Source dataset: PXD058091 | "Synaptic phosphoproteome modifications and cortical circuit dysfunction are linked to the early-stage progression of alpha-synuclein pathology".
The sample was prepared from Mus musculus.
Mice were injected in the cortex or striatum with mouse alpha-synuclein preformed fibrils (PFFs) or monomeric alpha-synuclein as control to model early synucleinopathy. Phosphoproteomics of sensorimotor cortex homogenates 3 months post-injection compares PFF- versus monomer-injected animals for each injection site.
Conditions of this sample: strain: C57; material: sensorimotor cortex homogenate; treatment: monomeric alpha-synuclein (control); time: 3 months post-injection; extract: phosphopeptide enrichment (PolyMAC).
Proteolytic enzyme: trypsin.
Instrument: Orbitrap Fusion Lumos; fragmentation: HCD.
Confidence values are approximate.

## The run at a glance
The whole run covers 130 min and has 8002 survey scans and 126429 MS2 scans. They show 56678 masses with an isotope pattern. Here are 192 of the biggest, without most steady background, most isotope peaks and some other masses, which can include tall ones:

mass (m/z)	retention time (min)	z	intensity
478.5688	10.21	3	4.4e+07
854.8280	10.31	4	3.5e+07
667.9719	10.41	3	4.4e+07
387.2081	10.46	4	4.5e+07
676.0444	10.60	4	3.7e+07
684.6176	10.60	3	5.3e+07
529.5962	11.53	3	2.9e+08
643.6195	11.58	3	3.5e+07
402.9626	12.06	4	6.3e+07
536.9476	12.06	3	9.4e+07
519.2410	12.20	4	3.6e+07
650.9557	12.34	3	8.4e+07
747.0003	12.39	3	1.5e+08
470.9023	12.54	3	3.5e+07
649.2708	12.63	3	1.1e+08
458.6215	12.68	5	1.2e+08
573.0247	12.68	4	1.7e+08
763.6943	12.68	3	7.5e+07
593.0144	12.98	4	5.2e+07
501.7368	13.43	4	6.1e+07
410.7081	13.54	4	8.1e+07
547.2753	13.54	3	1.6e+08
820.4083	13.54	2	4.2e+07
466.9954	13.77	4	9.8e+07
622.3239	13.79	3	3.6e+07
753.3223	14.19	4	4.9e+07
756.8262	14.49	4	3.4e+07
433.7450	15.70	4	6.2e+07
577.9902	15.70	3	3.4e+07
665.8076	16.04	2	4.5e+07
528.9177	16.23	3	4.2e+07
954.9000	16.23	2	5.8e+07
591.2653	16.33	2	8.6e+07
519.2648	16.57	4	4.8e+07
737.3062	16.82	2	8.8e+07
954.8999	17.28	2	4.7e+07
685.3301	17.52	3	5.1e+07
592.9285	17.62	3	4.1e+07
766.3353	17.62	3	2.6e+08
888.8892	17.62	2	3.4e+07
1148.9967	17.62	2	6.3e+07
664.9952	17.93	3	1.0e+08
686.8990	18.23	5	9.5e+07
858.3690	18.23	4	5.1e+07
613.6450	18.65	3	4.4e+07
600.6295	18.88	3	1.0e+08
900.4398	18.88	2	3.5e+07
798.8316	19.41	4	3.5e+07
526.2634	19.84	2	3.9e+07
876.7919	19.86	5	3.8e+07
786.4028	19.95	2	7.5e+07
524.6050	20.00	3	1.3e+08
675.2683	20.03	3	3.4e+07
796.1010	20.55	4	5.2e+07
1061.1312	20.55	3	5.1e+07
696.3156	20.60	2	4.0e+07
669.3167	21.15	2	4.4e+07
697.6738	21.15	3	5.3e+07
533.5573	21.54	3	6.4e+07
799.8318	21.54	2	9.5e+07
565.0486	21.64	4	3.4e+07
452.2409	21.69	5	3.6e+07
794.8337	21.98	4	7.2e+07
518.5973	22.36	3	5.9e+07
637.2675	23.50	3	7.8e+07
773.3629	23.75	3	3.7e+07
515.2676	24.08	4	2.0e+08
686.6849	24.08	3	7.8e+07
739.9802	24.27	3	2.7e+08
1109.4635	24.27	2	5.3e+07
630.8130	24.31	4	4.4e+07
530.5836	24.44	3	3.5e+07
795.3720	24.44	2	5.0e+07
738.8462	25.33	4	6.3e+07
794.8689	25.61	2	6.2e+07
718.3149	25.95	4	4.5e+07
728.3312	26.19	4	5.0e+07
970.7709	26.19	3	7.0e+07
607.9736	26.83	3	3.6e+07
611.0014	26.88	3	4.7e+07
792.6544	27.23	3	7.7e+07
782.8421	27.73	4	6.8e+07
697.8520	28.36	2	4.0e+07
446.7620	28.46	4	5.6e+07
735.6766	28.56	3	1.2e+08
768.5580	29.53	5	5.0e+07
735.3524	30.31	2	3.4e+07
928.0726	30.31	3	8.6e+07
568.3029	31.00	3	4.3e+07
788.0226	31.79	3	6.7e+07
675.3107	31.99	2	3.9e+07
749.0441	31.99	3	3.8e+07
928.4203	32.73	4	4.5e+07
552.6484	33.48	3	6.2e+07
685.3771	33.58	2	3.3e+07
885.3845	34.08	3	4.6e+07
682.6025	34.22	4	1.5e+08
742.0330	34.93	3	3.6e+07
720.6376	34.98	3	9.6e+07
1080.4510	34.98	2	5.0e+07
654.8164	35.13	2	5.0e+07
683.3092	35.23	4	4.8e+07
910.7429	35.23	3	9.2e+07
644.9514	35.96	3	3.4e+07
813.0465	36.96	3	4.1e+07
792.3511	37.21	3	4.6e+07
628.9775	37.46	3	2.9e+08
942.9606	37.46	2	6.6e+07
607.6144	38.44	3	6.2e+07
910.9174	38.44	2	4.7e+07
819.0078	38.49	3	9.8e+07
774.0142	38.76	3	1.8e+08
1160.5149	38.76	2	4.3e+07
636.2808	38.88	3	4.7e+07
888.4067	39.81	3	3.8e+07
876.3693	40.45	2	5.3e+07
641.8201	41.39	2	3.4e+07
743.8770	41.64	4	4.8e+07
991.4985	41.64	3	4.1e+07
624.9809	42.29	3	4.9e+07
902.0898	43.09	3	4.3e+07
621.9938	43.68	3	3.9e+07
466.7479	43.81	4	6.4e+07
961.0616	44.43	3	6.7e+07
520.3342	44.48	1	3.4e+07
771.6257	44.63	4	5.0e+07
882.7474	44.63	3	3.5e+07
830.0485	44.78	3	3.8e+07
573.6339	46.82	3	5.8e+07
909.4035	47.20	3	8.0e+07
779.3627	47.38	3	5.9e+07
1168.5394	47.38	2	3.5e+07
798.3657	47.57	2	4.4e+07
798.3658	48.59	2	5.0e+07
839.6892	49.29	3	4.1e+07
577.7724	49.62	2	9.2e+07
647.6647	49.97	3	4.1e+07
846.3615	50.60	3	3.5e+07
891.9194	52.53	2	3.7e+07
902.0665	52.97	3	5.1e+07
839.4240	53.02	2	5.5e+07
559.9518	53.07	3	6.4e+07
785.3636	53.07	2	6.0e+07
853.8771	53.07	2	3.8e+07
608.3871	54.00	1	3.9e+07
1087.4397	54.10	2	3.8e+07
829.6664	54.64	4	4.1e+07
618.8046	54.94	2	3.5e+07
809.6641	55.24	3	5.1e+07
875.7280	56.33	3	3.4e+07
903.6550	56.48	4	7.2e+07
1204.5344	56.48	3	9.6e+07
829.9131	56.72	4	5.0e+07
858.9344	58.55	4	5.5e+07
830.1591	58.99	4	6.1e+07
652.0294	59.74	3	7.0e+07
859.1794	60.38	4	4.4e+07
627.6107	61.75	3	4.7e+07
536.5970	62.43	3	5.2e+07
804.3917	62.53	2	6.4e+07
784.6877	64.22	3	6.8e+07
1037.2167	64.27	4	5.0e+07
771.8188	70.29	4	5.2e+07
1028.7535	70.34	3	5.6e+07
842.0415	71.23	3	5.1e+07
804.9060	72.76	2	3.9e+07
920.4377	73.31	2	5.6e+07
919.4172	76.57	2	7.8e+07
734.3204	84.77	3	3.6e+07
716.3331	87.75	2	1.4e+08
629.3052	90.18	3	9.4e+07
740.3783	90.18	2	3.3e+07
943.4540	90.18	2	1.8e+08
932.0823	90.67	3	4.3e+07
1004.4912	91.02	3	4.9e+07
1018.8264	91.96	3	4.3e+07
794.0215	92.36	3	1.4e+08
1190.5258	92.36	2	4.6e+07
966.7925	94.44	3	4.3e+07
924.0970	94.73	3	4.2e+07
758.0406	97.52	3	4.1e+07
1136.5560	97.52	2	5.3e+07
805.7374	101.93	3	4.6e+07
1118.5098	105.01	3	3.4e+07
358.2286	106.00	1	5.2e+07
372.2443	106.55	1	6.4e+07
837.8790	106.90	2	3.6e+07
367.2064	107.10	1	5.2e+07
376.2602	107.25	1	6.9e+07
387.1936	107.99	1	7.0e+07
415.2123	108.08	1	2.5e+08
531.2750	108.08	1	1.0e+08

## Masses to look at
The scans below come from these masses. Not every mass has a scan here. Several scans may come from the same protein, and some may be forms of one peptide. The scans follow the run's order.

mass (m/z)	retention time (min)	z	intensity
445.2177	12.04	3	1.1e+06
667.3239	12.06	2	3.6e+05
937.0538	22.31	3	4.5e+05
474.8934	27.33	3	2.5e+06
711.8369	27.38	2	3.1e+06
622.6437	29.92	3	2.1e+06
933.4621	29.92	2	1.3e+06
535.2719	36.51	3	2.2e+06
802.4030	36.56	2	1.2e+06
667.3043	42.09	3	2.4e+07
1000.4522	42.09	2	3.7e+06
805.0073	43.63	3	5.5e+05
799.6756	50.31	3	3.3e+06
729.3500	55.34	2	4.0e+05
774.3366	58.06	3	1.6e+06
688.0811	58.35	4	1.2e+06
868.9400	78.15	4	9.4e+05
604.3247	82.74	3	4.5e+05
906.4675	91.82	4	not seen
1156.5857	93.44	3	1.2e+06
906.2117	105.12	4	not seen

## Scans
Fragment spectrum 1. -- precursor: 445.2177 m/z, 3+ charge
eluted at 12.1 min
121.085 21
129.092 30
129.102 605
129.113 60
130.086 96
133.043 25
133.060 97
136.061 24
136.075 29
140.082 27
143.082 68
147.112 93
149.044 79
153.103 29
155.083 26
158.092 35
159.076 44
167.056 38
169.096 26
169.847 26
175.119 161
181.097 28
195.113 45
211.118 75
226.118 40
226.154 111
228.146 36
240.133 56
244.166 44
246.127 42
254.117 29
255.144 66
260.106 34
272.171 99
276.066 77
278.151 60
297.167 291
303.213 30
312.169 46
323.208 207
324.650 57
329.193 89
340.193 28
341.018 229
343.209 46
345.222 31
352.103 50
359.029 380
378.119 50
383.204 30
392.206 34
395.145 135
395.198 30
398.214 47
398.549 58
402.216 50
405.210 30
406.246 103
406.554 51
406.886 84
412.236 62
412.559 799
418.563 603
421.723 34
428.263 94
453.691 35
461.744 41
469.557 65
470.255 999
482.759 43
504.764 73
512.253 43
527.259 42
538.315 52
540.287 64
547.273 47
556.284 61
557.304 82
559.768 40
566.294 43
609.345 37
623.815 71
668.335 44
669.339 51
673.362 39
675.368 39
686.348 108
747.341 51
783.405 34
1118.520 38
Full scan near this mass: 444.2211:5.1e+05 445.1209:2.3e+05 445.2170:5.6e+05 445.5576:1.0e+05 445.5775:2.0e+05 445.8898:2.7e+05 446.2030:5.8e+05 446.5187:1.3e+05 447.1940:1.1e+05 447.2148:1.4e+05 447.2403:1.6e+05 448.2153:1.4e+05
Fragment assignments:
175.12: y1
272.17: y2
329.19: y3
428.26: y4
557.30: y5
686.35: y6
421.72: y7^2
470.26: y8^2
228.15: b2
395.15: b3
324.65: b5^2
453.69: b7^2
158.09: y1-NH3
255.14: y2-NH3
312.17: y3-NH3
668.34: y6-H2O
461.74: y8-NH3^2
504.76: y9-H3PO4^2
211.12: b2-NH3
297.17: b3-H3PO4
378.12: b3-NH3
482.76: b9-H3PO4^2
412.56: precursor-H3PO4^3
155.08: int. GP
383.20: int. PRE
129.11: R immonium
Putative IDs: {"ARS[+79.9663]PREEVGPR": "99%"}
From: SRC kinase signaling inhibitor 1 (Srcin1, Q9QWI6)

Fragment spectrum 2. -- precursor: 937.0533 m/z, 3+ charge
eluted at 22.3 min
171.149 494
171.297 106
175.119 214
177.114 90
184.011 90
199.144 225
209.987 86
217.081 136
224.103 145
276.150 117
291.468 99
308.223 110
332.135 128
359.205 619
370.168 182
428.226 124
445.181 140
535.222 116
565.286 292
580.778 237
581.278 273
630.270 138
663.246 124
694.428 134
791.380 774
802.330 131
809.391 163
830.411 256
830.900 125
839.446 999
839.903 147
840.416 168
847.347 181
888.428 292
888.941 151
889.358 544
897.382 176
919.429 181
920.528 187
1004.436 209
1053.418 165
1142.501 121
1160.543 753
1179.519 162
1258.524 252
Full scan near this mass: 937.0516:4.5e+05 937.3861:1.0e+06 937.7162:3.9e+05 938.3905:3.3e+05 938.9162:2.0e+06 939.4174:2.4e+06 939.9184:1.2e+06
Fragment assignments:
175.12: y1
359.21: y3
332.14: y5^2
889.36: y7
445.18: y7^2
1258.52: y11
802.33: y14^2
199.14: b2
428.23: y4-H3PO4
565.29: y5-H3PO4
791.38: y7-H3PO4
1160.54: y11-H3PO4
580.78: y11-H3PO4^2
171.15: a2
217.08: int. SE
581.28: y11-H3PO4^2 isotope
Putative IDs: {"VVNGPAS[+79.9663]PSESTSEEPGSQPEHS[+79.9663]PSR": "60%", "VVNGPASPS[+79.9663]ESTSEEPGSQPEHS[+79.9663]PSR": "10%", "VVNGPASPSES[+79.9663]TSEEPGSQPEHS[+79.9663]PSR": "5%", "another sequence or form": "25%"}
Same sequence; the site is what is uncertain.
From: Kinase non-catalytic C-lobe domain-containing protein 1 (Kndc1, Q0KK55), if the peptide is right

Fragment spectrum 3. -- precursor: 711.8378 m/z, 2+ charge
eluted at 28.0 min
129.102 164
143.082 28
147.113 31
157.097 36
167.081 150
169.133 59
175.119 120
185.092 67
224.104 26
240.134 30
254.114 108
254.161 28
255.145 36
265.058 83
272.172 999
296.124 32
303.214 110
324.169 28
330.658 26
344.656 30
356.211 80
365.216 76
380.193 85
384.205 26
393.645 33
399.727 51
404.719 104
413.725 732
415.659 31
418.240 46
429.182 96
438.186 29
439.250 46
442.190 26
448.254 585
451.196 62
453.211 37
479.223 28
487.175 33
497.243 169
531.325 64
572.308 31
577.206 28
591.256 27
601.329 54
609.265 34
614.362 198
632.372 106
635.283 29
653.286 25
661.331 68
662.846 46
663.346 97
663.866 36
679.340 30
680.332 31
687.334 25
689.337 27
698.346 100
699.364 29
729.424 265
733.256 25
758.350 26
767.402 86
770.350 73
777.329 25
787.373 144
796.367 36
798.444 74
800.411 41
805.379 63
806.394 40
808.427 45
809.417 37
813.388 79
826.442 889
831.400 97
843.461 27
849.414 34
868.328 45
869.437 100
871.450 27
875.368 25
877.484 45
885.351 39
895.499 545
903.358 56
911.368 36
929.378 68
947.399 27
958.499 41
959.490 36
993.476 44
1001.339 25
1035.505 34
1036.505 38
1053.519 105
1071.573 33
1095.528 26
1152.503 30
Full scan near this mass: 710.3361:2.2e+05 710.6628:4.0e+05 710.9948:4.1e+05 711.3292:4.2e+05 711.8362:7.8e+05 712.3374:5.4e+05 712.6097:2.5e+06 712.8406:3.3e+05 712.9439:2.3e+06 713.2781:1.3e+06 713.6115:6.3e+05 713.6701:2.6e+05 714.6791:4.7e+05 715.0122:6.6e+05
Fragment assignments:
175.12: y1
272.17: y2
843.46: y7
958.50: y8
1071.57: y9
265.06: b2
254.16: y2-H2O
255.15: y2-NH3
826.44: y7-NH3
413.73: y7-NH3^2
167.08: b2-H3PO4
254.11: b3-H3PO4
1053.52: b10-H3PO4
662.85: precursor-H3PO4^2
Putative IDs: {"S[+79.9663]PSIDSIQKDPR": "99%"}
From: Catenin delta-2 (Ctnnd2, O35927) (or a close relative)

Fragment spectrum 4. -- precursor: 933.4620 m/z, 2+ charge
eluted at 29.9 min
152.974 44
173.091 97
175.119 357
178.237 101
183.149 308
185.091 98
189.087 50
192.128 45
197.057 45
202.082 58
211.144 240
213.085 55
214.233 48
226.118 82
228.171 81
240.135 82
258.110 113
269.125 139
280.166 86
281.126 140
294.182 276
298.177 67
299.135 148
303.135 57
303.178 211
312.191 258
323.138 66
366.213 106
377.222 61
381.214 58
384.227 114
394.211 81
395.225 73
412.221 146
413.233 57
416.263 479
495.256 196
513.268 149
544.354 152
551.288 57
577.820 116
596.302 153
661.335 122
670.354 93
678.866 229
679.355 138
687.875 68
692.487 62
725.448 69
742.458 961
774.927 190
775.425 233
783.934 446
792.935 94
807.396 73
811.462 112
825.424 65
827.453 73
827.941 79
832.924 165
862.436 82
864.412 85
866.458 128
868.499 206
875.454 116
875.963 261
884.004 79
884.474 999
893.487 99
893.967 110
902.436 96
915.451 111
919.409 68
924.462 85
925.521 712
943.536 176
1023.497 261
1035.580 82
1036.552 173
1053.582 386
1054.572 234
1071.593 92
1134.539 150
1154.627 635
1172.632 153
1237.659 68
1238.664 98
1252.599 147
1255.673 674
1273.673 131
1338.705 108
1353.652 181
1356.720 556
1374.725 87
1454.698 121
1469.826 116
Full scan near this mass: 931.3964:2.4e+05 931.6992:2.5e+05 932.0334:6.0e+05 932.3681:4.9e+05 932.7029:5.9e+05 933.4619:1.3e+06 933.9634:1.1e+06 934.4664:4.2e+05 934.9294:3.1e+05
Fragment assignments:
175.12: y1
303.18: y2
416.26: y3
544.35: y4
742.46: y6
1023.50: y9
1252.60: y11
1353.65: y12
1454.70: y13
832.92: y15^2
202.08: b3
299.14: b4
412.22: b5
513.27: b6
868.50: y8-H3PO4
925.52: y9-H3PO4
1053.58: y10-H3PO4
1134.54: y10-NH3
1154.63: y11-H3PO4
577.82: y11-H3PO4^2
1255.67: y12-H3PO4
1356.72: y13-H3PO4
678.87: y13-H3PO4^2
783.93: y15-H3PO4^2
827.45: y16-H3PO4^2
281.13: b4-H2O
394.21: b5-H2O
495.26: b6-H2O
596.30: b7-H2O
384.23: a5
884.47: precursor-H3PO4^2
924.46: precursor-H2O^2
183.15: int. PL-CO
185.09: int. SP
211.14: int. PL
280.17: int. SPL-H2O
294.18: int. PLT-H2O
298.18: int. SPL
312.19: int. PLT
Putative IDs: {"GGSPLTTTQGGS[+79.9663]PTKLQR": "99%"}
From: Catenin delta-2 (Ctnnd2, O35927)

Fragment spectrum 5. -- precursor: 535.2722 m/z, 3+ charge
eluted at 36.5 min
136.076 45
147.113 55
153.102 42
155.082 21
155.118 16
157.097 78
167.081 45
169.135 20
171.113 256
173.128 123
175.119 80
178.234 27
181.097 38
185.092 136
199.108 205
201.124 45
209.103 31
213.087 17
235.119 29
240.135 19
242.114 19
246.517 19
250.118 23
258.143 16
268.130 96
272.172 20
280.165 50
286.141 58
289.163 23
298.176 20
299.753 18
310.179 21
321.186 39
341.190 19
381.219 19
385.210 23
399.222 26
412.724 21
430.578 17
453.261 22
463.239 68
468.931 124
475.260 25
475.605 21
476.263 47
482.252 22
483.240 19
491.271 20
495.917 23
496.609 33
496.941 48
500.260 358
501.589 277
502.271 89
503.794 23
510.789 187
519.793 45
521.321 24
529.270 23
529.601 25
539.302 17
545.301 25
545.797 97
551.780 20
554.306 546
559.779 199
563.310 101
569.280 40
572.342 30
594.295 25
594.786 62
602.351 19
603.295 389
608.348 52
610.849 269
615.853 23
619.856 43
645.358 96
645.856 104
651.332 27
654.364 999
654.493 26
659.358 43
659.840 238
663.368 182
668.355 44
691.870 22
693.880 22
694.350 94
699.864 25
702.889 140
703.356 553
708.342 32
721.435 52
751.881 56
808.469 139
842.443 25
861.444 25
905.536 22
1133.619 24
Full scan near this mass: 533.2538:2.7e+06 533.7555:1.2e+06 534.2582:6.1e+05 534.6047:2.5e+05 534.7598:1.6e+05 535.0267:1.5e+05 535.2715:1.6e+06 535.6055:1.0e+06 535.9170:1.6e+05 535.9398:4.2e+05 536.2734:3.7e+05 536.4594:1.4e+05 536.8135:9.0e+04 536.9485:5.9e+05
Fragment assignments:
175.12: y1
289.16: y2
500.26: y4
559.78: y9^2
603.30: y10^2
659.84: y11^2
703.36: y12^2
751.88: y13^2
501.59: y13^3
199.11: b2
286.14: b3
399.22: b4
482.25: y4-H2O
569.28: y5-H3PO4
668.36: y6-H3PO4
412.72: y7-H3PO4^2
510.79: y9-H3PO4^2
554.31: y10-H3PO4^2
594.30: y10-H2O^2
594.79: y10-NH3^2
610.85: y11-H3PO4^2
651.33: y11-NH3^2
654.36: y12-H3PO4^2
694.35: y12-H2O^2
702.89: y13-H3PO4^2
181.10: b2-H2O
268.13: b3-H2O
381.22: b4-H2O
503.79: b10-H3PO4^2
171.11: a2
258.14: a3
529.27: precursor-H2O^3
529.60: precursor-NH3^3
157.10: int. PS-CO
167.08: int. PS-H2O
173.13: int. SI-CO
185.09: int. PS
201.12: int. SI
280.17: int. PSI-H2O
298.18: int. PSI
385.21: int. PSIS
Putative IDs: {"TPSISPVRVS[+79.9663]PNNR": "99%"}
From: Catenin delta-2 (Ctnnd2, O35927)

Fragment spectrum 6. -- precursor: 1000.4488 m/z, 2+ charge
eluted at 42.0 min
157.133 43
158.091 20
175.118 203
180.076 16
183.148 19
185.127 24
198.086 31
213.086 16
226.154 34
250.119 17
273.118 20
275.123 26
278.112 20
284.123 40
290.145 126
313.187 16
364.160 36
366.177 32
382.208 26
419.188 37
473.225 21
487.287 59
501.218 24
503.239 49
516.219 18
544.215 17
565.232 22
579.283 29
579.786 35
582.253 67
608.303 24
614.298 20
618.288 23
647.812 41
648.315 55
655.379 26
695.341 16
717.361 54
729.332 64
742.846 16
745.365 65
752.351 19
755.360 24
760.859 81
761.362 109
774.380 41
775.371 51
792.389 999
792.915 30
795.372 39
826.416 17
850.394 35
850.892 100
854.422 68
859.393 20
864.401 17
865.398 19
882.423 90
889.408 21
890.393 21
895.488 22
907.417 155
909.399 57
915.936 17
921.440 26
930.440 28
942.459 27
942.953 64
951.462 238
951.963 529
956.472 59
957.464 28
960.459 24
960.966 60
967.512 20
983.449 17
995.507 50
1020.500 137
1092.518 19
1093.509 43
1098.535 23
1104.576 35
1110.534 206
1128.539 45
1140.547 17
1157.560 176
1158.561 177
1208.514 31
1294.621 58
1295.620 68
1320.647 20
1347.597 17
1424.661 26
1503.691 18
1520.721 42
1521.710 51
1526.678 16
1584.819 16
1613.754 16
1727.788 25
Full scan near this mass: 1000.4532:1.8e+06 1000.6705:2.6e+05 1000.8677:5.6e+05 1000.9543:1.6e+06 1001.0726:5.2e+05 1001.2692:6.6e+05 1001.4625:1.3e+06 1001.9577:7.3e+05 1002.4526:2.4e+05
Fragment assignments:
175.12: y1
290.15: y2
419.19: y3
582.25: y4
695.34: y5
792.39: y6
907.42: y7
1020.50: y8
1157.56: y9
579.28: y9^2
1294.62: y10
647.81: y10^2
1520.72: y12
760.86: y12^2
185.13: b2
313.19: b3
1208.51: b10
158.09: y1-NH3
273.12: y2-NH3
565.23: y4-NH3
774.38: y6-H2O
775.37: y6-NH3
889.41: y7-H2O
890.39: y7-NH3
1503.69: y12-NH3
752.35: y12-NH3^2
795.37: y13-H3PO4^2
859.39: y14-H3PO4^2
915.94: y15-H3PO4^2
382.21: b4-H3PO4
608.30: b6-H3PO4
745.37: b7-H3PO4
882.42: b8-H3PO4
995.51: b9-H3PO4
1110.53: b10-H3PO4
1727.79: b15-H3PO4
864.40: b15-H3PO4^2
157.13: a2
951.46: precursor-H3PO4^2
213.09: int. DP
275.12: int. HH
364.16: int. PEH
366.18: int. HID
501.22: int. PEHH
503.24: int. HHID
729.33: int. PEHHID
579.79: y9^2 isotope
648.32: y10^2 isotope
761.36: y12^2 isotope
951.96: precursor-H3PO4^2 isotope
1158.56: y9 isotope
1295.62: y10 isotope
Putative IDs: {"ALQS[+79.9663]PEHHIDPIYEDR": "99%"}
From: Catenin delta-2 (Ctnnd2, O35927)

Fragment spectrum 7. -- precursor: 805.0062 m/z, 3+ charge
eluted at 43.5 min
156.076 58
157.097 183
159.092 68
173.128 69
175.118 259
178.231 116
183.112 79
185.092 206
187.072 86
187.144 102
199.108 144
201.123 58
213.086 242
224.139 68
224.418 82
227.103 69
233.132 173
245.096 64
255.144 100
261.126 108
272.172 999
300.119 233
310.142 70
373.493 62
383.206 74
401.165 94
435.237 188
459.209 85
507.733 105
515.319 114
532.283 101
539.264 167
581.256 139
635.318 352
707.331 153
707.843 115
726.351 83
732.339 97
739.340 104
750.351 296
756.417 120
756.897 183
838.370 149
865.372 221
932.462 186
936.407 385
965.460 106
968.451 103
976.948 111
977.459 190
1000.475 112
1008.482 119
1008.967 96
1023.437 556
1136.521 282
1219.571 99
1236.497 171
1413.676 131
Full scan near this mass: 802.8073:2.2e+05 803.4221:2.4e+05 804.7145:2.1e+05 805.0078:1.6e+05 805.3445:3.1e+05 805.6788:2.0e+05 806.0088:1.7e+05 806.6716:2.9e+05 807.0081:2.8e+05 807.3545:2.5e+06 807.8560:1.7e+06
Fragment assignments:
175.12: y1
272.17: y2
435.24: y3
635.32: y5
750.35: y6
865.37: y7
936.41: y8
1023.44: y9
1136.52: y10
739.34: y13^2
185.09: b2
300.12: b3
255.14: y2-NH3
732.34: y6-H2O
707.33: y13-CH4SO^2
838.37: b8-H3PO4
157.10: a2
173.13: int. LS-CO
183.11: int. LS-H2O
187.07: int. AD
199.11: int. PE-CO
201.12: int. LS
213.09: int. PD
227.10: int. PE
233.13: int. M[+15.9949]L-CO
245.10: int. PM[+15.9949]
261.13: int. M[+15.9949]L
310.14: int. PDP
383.21: int. PER
Putative IDs: {"SPDPERSS[+79.9663]PPM[+15.9949]LSADDAEYPR": "80%", "SPDPERS[+79.9663]SPPM[+15.9949]LSADDAEYPR": "15%"}
Same sequence; the site is what is uncertain.
From: a variant or close relative of SRC kinase signaling inhibitor 1 (Srcin1, Q9QWI6)

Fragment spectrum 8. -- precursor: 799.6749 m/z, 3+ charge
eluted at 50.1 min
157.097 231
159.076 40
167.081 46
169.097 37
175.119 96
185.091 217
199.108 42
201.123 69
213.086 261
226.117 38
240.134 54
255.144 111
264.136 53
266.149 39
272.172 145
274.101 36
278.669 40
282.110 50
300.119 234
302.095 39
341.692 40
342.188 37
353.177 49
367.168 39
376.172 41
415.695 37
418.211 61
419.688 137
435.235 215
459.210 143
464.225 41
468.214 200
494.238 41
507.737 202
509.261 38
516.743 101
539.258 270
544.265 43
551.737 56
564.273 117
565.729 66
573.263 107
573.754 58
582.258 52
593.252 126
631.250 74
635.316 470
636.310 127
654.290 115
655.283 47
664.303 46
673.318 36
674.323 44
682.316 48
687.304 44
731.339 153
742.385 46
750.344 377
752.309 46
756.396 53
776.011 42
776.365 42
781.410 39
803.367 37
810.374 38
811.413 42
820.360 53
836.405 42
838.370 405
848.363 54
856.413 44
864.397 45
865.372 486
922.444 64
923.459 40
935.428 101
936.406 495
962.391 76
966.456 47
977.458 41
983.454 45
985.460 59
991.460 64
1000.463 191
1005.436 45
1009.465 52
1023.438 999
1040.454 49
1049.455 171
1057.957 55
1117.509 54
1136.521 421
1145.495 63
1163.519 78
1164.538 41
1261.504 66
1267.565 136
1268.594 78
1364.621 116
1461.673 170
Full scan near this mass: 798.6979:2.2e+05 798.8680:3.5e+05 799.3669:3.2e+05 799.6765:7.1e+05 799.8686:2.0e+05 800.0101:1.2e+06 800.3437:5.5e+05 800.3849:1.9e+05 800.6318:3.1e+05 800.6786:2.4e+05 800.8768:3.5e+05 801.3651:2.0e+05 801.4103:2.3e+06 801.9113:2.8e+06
Fragment assignments:
175.12: y1
272.17: y2
435.24: y3
564.27: y4
635.32: y5
750.34: y6
865.37: y7
936.41: y8
1023.44: y9
1136.52: y10
1267.57: y11
1364.62: y12
1461.67: y13
731.34: y13^2
1049.46: y18^2
185.09: b2
300.12: b3
682.32: b6
565.73: b10^2
1261.50: b11
631.25: b11^2
255.14: y2-NH3
418.21: y3-NH3
1005.44: y9-H2O
1000.46: y18-H3PO4^2
1040.45: y18-H2O^2
167.08: b2-H2O
282.11: b3-H2O
664.30: b6-H2O
376.17: b7-H2O^2
838.37: b8-H3PO4
419.69: b8-H3PO4^2
935.43: b9-H3PO4
468.21: b9-H3PO4^2
516.74: b10-H3PO4^2
1163.52: b11-H3PO4
582.26: b11-H3PO4^2
157.10: a2
159.08: int. SA
201.12: int. LS
213.09: int. PD
274.10: int. SAD
342.19: int. PML
Putative IDs: {"SPDPERSS[+79.9663]PPMLSADDAEYPR": "65%", "SPDPERS[+79.9663]SPPMLSADDAEYPR": "35%"}
Same sequence; the site is what is uncertain.
From: a variant or close relative of SRC kinase signaling inhibitor 1 (Srcin1, Q9QWI6)

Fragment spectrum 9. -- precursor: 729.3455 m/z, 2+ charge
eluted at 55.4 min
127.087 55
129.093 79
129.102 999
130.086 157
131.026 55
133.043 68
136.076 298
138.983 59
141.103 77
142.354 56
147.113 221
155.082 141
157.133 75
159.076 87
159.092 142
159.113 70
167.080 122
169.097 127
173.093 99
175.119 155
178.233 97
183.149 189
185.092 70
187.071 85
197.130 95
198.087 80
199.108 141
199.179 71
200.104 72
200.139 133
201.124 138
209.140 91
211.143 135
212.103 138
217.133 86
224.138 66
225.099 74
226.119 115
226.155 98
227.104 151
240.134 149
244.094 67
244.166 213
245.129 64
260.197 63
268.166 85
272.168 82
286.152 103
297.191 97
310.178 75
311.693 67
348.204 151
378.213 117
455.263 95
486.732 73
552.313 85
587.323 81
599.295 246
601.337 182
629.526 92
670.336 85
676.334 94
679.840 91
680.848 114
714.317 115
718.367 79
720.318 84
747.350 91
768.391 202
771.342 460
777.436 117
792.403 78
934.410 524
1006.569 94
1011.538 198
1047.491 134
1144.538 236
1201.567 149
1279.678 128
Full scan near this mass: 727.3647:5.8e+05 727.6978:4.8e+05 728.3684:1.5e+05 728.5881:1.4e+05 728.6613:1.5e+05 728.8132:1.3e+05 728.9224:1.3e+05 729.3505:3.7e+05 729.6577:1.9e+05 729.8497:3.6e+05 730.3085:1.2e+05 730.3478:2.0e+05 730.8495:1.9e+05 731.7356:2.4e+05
Fragment assignments:
175.12: y1
599.30: y5
714.32: y6
771.34: y7
934.41: y8
1047.49: y9
1144.54: y10
1201.57: y11
200.10: b3
212.10: int. GGP
268.17: int. GPL
136.08: Y immonium
Putative IDs: {"AGAGGPLYGDGYGFR": "99%"}
From: a variant or close relative of SRC kinase signaling inhibitor 1 (Srcin1, Q9QWI6)

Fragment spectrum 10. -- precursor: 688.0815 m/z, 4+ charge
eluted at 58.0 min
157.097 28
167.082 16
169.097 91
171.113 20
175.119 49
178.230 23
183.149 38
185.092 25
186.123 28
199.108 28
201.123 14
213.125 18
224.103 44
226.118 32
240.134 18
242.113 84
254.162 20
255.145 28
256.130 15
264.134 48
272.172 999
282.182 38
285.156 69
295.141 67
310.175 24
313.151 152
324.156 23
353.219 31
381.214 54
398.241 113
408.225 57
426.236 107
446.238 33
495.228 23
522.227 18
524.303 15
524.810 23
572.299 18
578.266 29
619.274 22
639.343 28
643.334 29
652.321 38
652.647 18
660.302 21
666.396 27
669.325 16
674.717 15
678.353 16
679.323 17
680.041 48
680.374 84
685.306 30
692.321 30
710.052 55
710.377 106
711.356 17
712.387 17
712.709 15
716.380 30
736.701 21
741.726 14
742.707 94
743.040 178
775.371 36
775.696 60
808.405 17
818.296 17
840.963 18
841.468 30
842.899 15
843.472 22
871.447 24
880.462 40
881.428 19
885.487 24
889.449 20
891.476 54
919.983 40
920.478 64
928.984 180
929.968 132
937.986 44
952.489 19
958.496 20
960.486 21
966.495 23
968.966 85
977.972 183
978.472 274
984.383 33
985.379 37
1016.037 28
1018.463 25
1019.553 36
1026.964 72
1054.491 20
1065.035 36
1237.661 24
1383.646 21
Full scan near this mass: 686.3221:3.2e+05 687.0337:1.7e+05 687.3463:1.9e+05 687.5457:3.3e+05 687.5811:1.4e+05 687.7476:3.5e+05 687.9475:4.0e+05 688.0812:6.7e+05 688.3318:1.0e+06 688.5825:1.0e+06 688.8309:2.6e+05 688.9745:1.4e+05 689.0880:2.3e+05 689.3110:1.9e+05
Against scan 3, this peptide measures about 1326.64 Da heavier. The peaks in common include scan 3's y1, y2, y7 and y8.
Fragment assignments:
175.12: y1
272.17: y2
843.47: y7
958.50: y8
775.37: y20^3
242.11: b3
313.15: b4
426.24: b5
254.16: y2-H2O
255.15: y2-NH3
1237.66: y11-H3PO4
1065.04: y19-H3PO4^2
224.10: b3-H2O
295.14: b4-H2O
408.23: b5-H2O
889.45: b10-H2O
285.16: a4
398.24: a5
226.12: int. GPA
282.18: int. PAL
324.16: int. PPE
Putative IDs: {"SGPALPPEGTLARS[+79.9663]PS[+79.9663]IDSIQKDPR": "65%", "SGPALPPEGT[+79.9663]LARS[+79.9663]PSIDSIQKDPR": "15%", "SGPALPPEGT[+79.9663]LARSPS[+79.9663]IDSIQKDPR": "10%"}
Same sequence; the site is what is uncertain.
From: Catenin delta-2 (Ctnnd2, O35927)

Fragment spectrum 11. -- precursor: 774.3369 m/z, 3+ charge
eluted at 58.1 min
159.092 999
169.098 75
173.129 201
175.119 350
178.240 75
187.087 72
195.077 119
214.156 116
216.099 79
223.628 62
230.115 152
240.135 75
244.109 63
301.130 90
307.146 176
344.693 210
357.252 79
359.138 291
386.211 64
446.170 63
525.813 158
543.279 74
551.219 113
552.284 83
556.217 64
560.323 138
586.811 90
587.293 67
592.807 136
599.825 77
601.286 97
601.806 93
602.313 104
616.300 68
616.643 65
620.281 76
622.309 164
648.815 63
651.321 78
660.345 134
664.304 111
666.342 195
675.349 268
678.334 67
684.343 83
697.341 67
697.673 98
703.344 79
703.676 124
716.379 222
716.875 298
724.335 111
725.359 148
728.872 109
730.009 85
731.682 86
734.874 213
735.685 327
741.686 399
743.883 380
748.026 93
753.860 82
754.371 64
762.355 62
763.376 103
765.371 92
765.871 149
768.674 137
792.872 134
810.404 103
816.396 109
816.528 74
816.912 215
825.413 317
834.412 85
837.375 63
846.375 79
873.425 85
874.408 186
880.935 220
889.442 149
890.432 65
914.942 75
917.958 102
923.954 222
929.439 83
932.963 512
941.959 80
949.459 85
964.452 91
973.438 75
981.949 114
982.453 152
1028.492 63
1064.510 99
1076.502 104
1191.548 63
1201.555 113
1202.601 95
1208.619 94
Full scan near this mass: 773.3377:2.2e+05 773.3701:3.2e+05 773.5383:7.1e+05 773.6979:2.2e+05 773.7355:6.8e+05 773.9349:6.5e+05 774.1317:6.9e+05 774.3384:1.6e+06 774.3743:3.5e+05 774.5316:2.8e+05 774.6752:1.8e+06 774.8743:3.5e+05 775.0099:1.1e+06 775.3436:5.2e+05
Fragment assignments:
175.12: y1
223.63: y3^2
344.69: y5^2
724.34: y12^2
792.87: y13^2
874.41: y14^2
981.95: y16^2
359.14: b3
446.17: b4
1191.55: b10
386.21: y6-H3PO4^2
552.28: y10-H3PO4^2
1202.60: y11-H3PO4
601.81: y11-H3PO4^2
675.35: y12-H3PO4^2
743.88: y13-H3PO4^2
825.41: y14-H3PO4^2
889.44: y15-H3PO4^2
929.44: y15-H2O^2
932.96: y16-H3PO4^2
973.44: y16-NH3^2
556.22: b5-H2O
741.69: precursor-H3PO4^3
768.67: precursor-NH3^3
159.09: W immonium
602.31: y11-H3PO4^2 isotope
982.45: y16^2 isotope
Putative IDs: {"DGWSQYHFVASSST[+79.9663]IERDR": "50%", "DGWSQYHFVAS[+79.9663]SSTIERDR": "15%", "DGWSQYHFVASSS[+79.9663]TIERDR": "15%", "DGWSQYHFVASS[+79.9663]STIERDR": "15%"}
Same sequence; the site is what is uncertain.
From: Catenin delta-2 (Ctnnd2, O35927)

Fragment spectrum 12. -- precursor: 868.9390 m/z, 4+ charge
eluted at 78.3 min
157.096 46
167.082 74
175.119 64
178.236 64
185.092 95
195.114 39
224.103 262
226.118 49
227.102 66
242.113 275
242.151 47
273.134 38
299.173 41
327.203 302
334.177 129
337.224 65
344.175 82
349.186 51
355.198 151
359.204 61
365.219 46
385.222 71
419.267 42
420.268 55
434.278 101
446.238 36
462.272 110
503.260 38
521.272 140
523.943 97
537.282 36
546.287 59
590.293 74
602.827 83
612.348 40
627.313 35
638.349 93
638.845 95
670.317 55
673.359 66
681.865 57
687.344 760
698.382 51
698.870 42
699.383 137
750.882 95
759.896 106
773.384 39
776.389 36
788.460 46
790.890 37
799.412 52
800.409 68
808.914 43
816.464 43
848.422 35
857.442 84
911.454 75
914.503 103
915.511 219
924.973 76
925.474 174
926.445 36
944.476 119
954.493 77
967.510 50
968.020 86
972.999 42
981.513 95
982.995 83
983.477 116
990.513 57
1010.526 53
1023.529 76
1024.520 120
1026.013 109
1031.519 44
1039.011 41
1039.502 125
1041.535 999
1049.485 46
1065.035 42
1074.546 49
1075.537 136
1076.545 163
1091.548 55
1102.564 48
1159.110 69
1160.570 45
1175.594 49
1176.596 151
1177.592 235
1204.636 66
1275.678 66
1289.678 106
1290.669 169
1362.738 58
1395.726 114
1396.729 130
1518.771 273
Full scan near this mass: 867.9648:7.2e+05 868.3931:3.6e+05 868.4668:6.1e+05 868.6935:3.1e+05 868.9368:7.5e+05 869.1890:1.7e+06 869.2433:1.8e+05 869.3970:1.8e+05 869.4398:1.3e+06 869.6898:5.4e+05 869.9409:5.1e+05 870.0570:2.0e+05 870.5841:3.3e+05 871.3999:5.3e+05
Fragment assignments:
175.12: y1
359.20: y3
446.24: y4
503.26: y5
590.29: y6
687.34: y7
344.18: y7^2
857.44: y9
944.48: y10
1041.54: y11
521.27: y11^2
1395.73: y15
385.22: b3
612.35: b5
699.38: b6
1039.50: b20^2
670.32: y7-NH3
1023.53: y11-H2O
1024.52: y11-NH3
537.28: b10-H3PO4^2
1518.77: b15-H3PO4
759.90: b15-H3PO4^2
990.51: b20-H3PO4^2
224.10: int. PSG-H2O
242.11: int. PSG
349.19: int. PPPG
355.20: int. GLPS
365.22: int. PPGL
462.27: int. PPPGL
1396.73: y15 isotope
Putative IDs: {"RLN[+0.9840]NLSPAS[+79.9663]HLASSSPPPGLPSGLPSGLPSGSPSR": "85%", "RLNN[+0.9840]LSPAS[+79.9663]HLASSSPPPGLPSGLPSGLPSGSPSR": "5%"}
From: SRC kinase signaling inhibitor 1 (Srcin1, Q9QWI6)

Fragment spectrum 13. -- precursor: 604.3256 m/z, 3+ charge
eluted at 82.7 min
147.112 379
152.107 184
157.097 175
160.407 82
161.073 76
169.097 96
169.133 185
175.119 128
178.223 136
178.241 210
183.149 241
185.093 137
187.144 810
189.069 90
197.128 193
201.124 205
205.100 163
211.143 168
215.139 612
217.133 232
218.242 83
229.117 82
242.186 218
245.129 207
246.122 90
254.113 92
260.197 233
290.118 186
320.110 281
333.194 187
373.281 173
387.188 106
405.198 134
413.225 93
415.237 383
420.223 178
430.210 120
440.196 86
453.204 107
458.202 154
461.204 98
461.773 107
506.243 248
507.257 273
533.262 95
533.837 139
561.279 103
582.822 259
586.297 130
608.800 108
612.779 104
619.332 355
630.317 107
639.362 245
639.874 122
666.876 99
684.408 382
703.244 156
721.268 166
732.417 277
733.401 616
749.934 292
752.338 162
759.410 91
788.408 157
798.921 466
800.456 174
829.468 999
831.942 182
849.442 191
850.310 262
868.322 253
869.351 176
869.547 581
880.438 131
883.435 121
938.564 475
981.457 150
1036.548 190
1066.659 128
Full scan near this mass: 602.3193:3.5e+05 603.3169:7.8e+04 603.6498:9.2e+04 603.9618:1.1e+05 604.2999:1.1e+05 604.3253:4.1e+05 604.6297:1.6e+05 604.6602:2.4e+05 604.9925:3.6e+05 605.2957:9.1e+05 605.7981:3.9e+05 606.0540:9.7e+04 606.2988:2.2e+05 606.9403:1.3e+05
Fragment assignments:
147.11: y1
260.20: y2
373.28: y3
187.14: y3^2
869.55: y8
1036.55: y9
582.82: y10^2
639.36: y11^2
733.40: y13^2
798.92: y14^2
849.44: y15^2
215.14: b2
242.19: y2-H2O
938.56: y9-H3PO4
1066.66: y10-H3PO4
533.84: y10-H3PO4^2
684.41: y13-H3PO4^2
749.93: y14-H3PO4^2
800.46: y15-H3PO4^2
197.13: b2-H2O
290.12: int. TMG
320.11: int. MGM
Putative IDs: {"LTMGMLKS[+79.9663]PNTAILIK": "95%"}
From: SRC kinase signaling inhibitor 1 (Srcin1, Q9QWI6)

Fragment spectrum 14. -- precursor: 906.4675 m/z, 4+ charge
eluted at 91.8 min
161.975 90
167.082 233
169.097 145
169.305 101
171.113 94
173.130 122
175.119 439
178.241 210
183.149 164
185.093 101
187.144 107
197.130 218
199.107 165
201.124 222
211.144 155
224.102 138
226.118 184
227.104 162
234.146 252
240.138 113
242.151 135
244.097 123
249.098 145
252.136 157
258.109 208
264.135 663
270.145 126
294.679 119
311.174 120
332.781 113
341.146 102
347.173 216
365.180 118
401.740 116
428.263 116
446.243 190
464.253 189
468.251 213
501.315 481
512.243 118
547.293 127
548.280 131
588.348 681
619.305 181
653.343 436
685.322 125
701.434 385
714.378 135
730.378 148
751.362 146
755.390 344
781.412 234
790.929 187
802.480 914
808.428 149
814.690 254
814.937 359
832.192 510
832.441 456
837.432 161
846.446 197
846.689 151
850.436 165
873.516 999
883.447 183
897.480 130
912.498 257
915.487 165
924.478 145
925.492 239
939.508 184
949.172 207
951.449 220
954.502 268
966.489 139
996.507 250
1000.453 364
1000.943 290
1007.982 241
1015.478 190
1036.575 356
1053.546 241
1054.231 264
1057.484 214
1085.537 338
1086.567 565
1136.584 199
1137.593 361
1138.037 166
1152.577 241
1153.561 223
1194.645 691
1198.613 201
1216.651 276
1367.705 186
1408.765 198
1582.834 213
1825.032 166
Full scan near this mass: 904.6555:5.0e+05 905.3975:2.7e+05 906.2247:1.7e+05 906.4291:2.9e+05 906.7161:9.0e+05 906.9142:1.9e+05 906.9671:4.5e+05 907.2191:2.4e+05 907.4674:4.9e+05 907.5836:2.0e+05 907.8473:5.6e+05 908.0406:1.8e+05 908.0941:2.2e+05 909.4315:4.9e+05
Fragment assignments:
175.12: y1
501.32: y4
588.35: y5
294.68: y5^2
701.43: y6
802.48: y7
401.74: y7^2
873.52: y8
1036.58: y9
1194.65: y11
1408.77: y13
1582.83: y15
912.50: y17^2
1216.65: y23^2
954.50: y27^3
1053.55: y30^3
814.69: y31^4
201.12: b2
242.15: y4-H2O^2
428.26: y8-H2O^2
270.15: b3-H3PO4
464.25: b5-H3PO4
915.49: b18-H3PO4^2
173.13: a2
814.94: y31^4 isotope
Putative IDs: {"VTS[+79.9663]PPTVQSTISSSPIHQLSSTIGTYATLSPTKR": "75%", "VTSPPTVQS[+79.9663]TISSSPIHQLSSTIGTYATLSPTKR": "5%", "VTSPPT[+79.9663]VQSTISSSPIHQLSSTIGTYATLSPTKR": "5%"}
Same sequence; the site is what is uncertain.
From: Catenin delta-2 (Ctnnd2, O35927)

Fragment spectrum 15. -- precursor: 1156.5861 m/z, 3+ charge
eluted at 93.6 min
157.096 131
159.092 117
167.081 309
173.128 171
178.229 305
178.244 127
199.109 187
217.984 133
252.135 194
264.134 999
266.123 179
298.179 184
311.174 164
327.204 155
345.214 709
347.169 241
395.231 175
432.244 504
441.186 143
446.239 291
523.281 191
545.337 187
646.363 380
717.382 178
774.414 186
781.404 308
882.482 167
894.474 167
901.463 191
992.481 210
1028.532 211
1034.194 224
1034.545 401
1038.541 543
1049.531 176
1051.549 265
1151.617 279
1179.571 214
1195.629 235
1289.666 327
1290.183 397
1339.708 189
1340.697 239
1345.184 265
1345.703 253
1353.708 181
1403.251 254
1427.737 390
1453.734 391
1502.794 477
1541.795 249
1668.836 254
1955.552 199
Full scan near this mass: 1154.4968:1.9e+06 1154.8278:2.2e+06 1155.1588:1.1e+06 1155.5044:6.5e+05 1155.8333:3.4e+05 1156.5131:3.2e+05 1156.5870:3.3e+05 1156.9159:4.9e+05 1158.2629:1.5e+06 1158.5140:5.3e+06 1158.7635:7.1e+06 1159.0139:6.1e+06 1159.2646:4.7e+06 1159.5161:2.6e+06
Fragment assignments:
345.21: y3
432.24: y4
545.34: y5
1038.54: y10
1151.62: y11
1339.71: y13
1051.55: y20^2
327.20: y3-H2O
894.47: y17-NH3^2
1541.80: y30-NH3^2
173.13: a2
395.23: int. PPTV
Putative IDs: {"VTS[+79.9663]PPTVQSTISSSPIHQLSSTIGTYATLSPTK via the M+1 peak": "15%", "VTSPPT[+79.9663]VQSTISSSPIHQ[+0.9840]LSSTIGTYATLSPTK": "10%", "VTSPPTVQSTISSS[+79.9663]PIHQLSSTIGTYATLSPTK via the M+1 peak": "5%", "VTSPPTVQSTISSSPIHQLS[+79.9663]STIGTYATLSPTK via the M+1 peak": "5%", "another sequence or form": "65%"}
From: Catenin delta-2 (Ctnnd2, O35927), if the peptide is right

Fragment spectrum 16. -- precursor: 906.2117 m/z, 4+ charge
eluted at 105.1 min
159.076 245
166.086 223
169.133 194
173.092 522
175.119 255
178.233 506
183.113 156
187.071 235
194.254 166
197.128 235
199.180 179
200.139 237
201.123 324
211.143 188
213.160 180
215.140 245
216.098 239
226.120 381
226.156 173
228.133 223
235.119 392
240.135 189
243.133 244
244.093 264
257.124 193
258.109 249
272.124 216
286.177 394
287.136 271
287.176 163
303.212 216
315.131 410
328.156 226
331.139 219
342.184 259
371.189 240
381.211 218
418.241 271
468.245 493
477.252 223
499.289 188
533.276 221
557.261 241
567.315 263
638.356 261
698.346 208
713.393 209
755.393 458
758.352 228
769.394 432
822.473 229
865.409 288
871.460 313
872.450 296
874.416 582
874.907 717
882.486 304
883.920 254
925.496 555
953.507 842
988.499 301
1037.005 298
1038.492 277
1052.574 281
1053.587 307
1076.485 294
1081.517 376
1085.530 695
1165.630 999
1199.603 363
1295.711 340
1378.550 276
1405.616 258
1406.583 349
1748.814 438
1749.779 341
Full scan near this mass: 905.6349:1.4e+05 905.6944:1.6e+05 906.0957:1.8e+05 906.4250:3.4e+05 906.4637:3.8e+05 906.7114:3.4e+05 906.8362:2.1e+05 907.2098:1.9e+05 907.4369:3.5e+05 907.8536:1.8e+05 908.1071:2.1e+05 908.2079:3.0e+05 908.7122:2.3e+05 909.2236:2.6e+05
Fragment assignments:
303.21: y2
418.24: y3
533.28: y4
871.46: y7
342.18: b3
698.35: b6
769.39: b7
882.49: b8
953.51: b9
1052.57: b10
874.42: y15-H3PO4^2
1053.59: b10 isotope
Putative IDs: {"MPIIQDALAVLTNAVIIPHSGWENS[+79.9663]PLQDDRK": "50%", "MPIIQDALAVLTNAVIIPHS[+79.9663]GWENSPLQDDRK": "30%", "MPIIQDALAVLT[+79.9663]NAVIIPHSGWENSPLQDDRK": "5%"}
Same sequence; the site is what is uncertain.
From: Catenin delta-2 (Ctnnd2, O35927)
Looks chimeric with: ADQELMTYSHDNIIC[+57.0215]GITSVSFSK (3+), giving b2 187.07, b3 315.13, y3 381.21, y4 468.25, y5 567.32, y7 755.39, y9 925.50, y10 1085.53

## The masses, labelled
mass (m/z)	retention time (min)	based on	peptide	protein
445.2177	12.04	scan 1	ARS[+79.9663]PREEVGPR	Srcin1
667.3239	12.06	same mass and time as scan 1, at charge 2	ARS[+79.9663]PREEVGPR	Srcin1
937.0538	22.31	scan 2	VVNGPAS[+79.9663]PSESTSEEPGSQPEHS[+79.9663]PSR (uncertain)	Kndc1, if the peptide is right
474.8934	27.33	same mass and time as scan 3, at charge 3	S[+79.9663]PSIDSIQKDPR	Ctnnd2 (or a close relative)
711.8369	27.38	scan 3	S[+79.9663]PSIDSIQKDPR	Ctnnd2 (or a close relative)
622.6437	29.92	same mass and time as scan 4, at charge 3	GGSPLTTTQGGS[+79.9663]PTKLQR	Ctnnd2
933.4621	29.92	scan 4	GGSPLTTTQGGS[+79.9663]PTKLQR	Ctnnd2
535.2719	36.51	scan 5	TPSISPVRVS[+79.9663]PNNR	Ctnnd2
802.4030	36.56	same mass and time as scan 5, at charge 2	TPSISPVRVS[+79.9663]PNNR	Ctnnd2
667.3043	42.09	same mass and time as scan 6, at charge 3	ALQS[+79.9663]PEHHIDPIYEDR	Ctnnd2
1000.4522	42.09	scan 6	ALQS[+79.9663]PEHHIDPIYEDR	Ctnnd2
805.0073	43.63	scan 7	SPDPERSS[+79.9663]PPM[+15.9949]LSADDAEYPR (site uncertain)	a variant or close relative of Srcin1
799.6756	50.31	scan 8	SPDPERSS[+79.9663]PPMLSADDAEYPR (site uncertain)	a variant or close relative of Srcin1
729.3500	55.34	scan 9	AGAGGPLYGDGYGFR	a variant or close relative of Srcin1
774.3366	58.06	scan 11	DGWSQYHFVASSST[+79.9663]IERDR (site uncertain)	Ctnnd2
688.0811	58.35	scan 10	SGPALPPEGTLARS[+79.9663]PS[+79.9663]IDSIQKDPR (site uncertain)	Ctnnd2
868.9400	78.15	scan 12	RLN[+0.9840]NLSPAS[+79.9663]HLASSSPPPGLPSGLPSGLPSGSPSR	Srcin1
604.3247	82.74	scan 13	LTMGMLKS[+79.9663]PNTAILIK	Srcin1
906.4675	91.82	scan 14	VTS[+79.9663]PPTVQSTISSSPIHQLSSTIGTYATLSPTKR (site uncertain)	Ctnnd2
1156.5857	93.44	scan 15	VTS[+79.9663]PPTVQSTISSSPIHQLSSTIGTYATLSPTK via the M+1 peak (only a guess)	Ctnnd2, if the peptide is right
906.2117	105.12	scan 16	MPIIQDALAVLTNAVIIPHSGWENS[+79.9663]PLQDDRK (site uncertain)	Ctnnd2

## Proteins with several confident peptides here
- Scans 1, 7, 8, 9, 12 and 13: 5 peptides of SRC kinase signaling inhibitor 1 (Srcin1, Q9QWI6) or of its close relatives.
- Scans 3, 4, 5, 6, 10, 11, 14 and 16: 8 peptides of Catenin delta-2 (Ctnnd2, O35927). These scans cover residues 262-279, 328-361, 409-424, 516-540, 669-700, 1051-1069 and 1078-1091 of its 1247 residues. 1 of the peptides could also come from a close relative. Scan 15 may belong here too.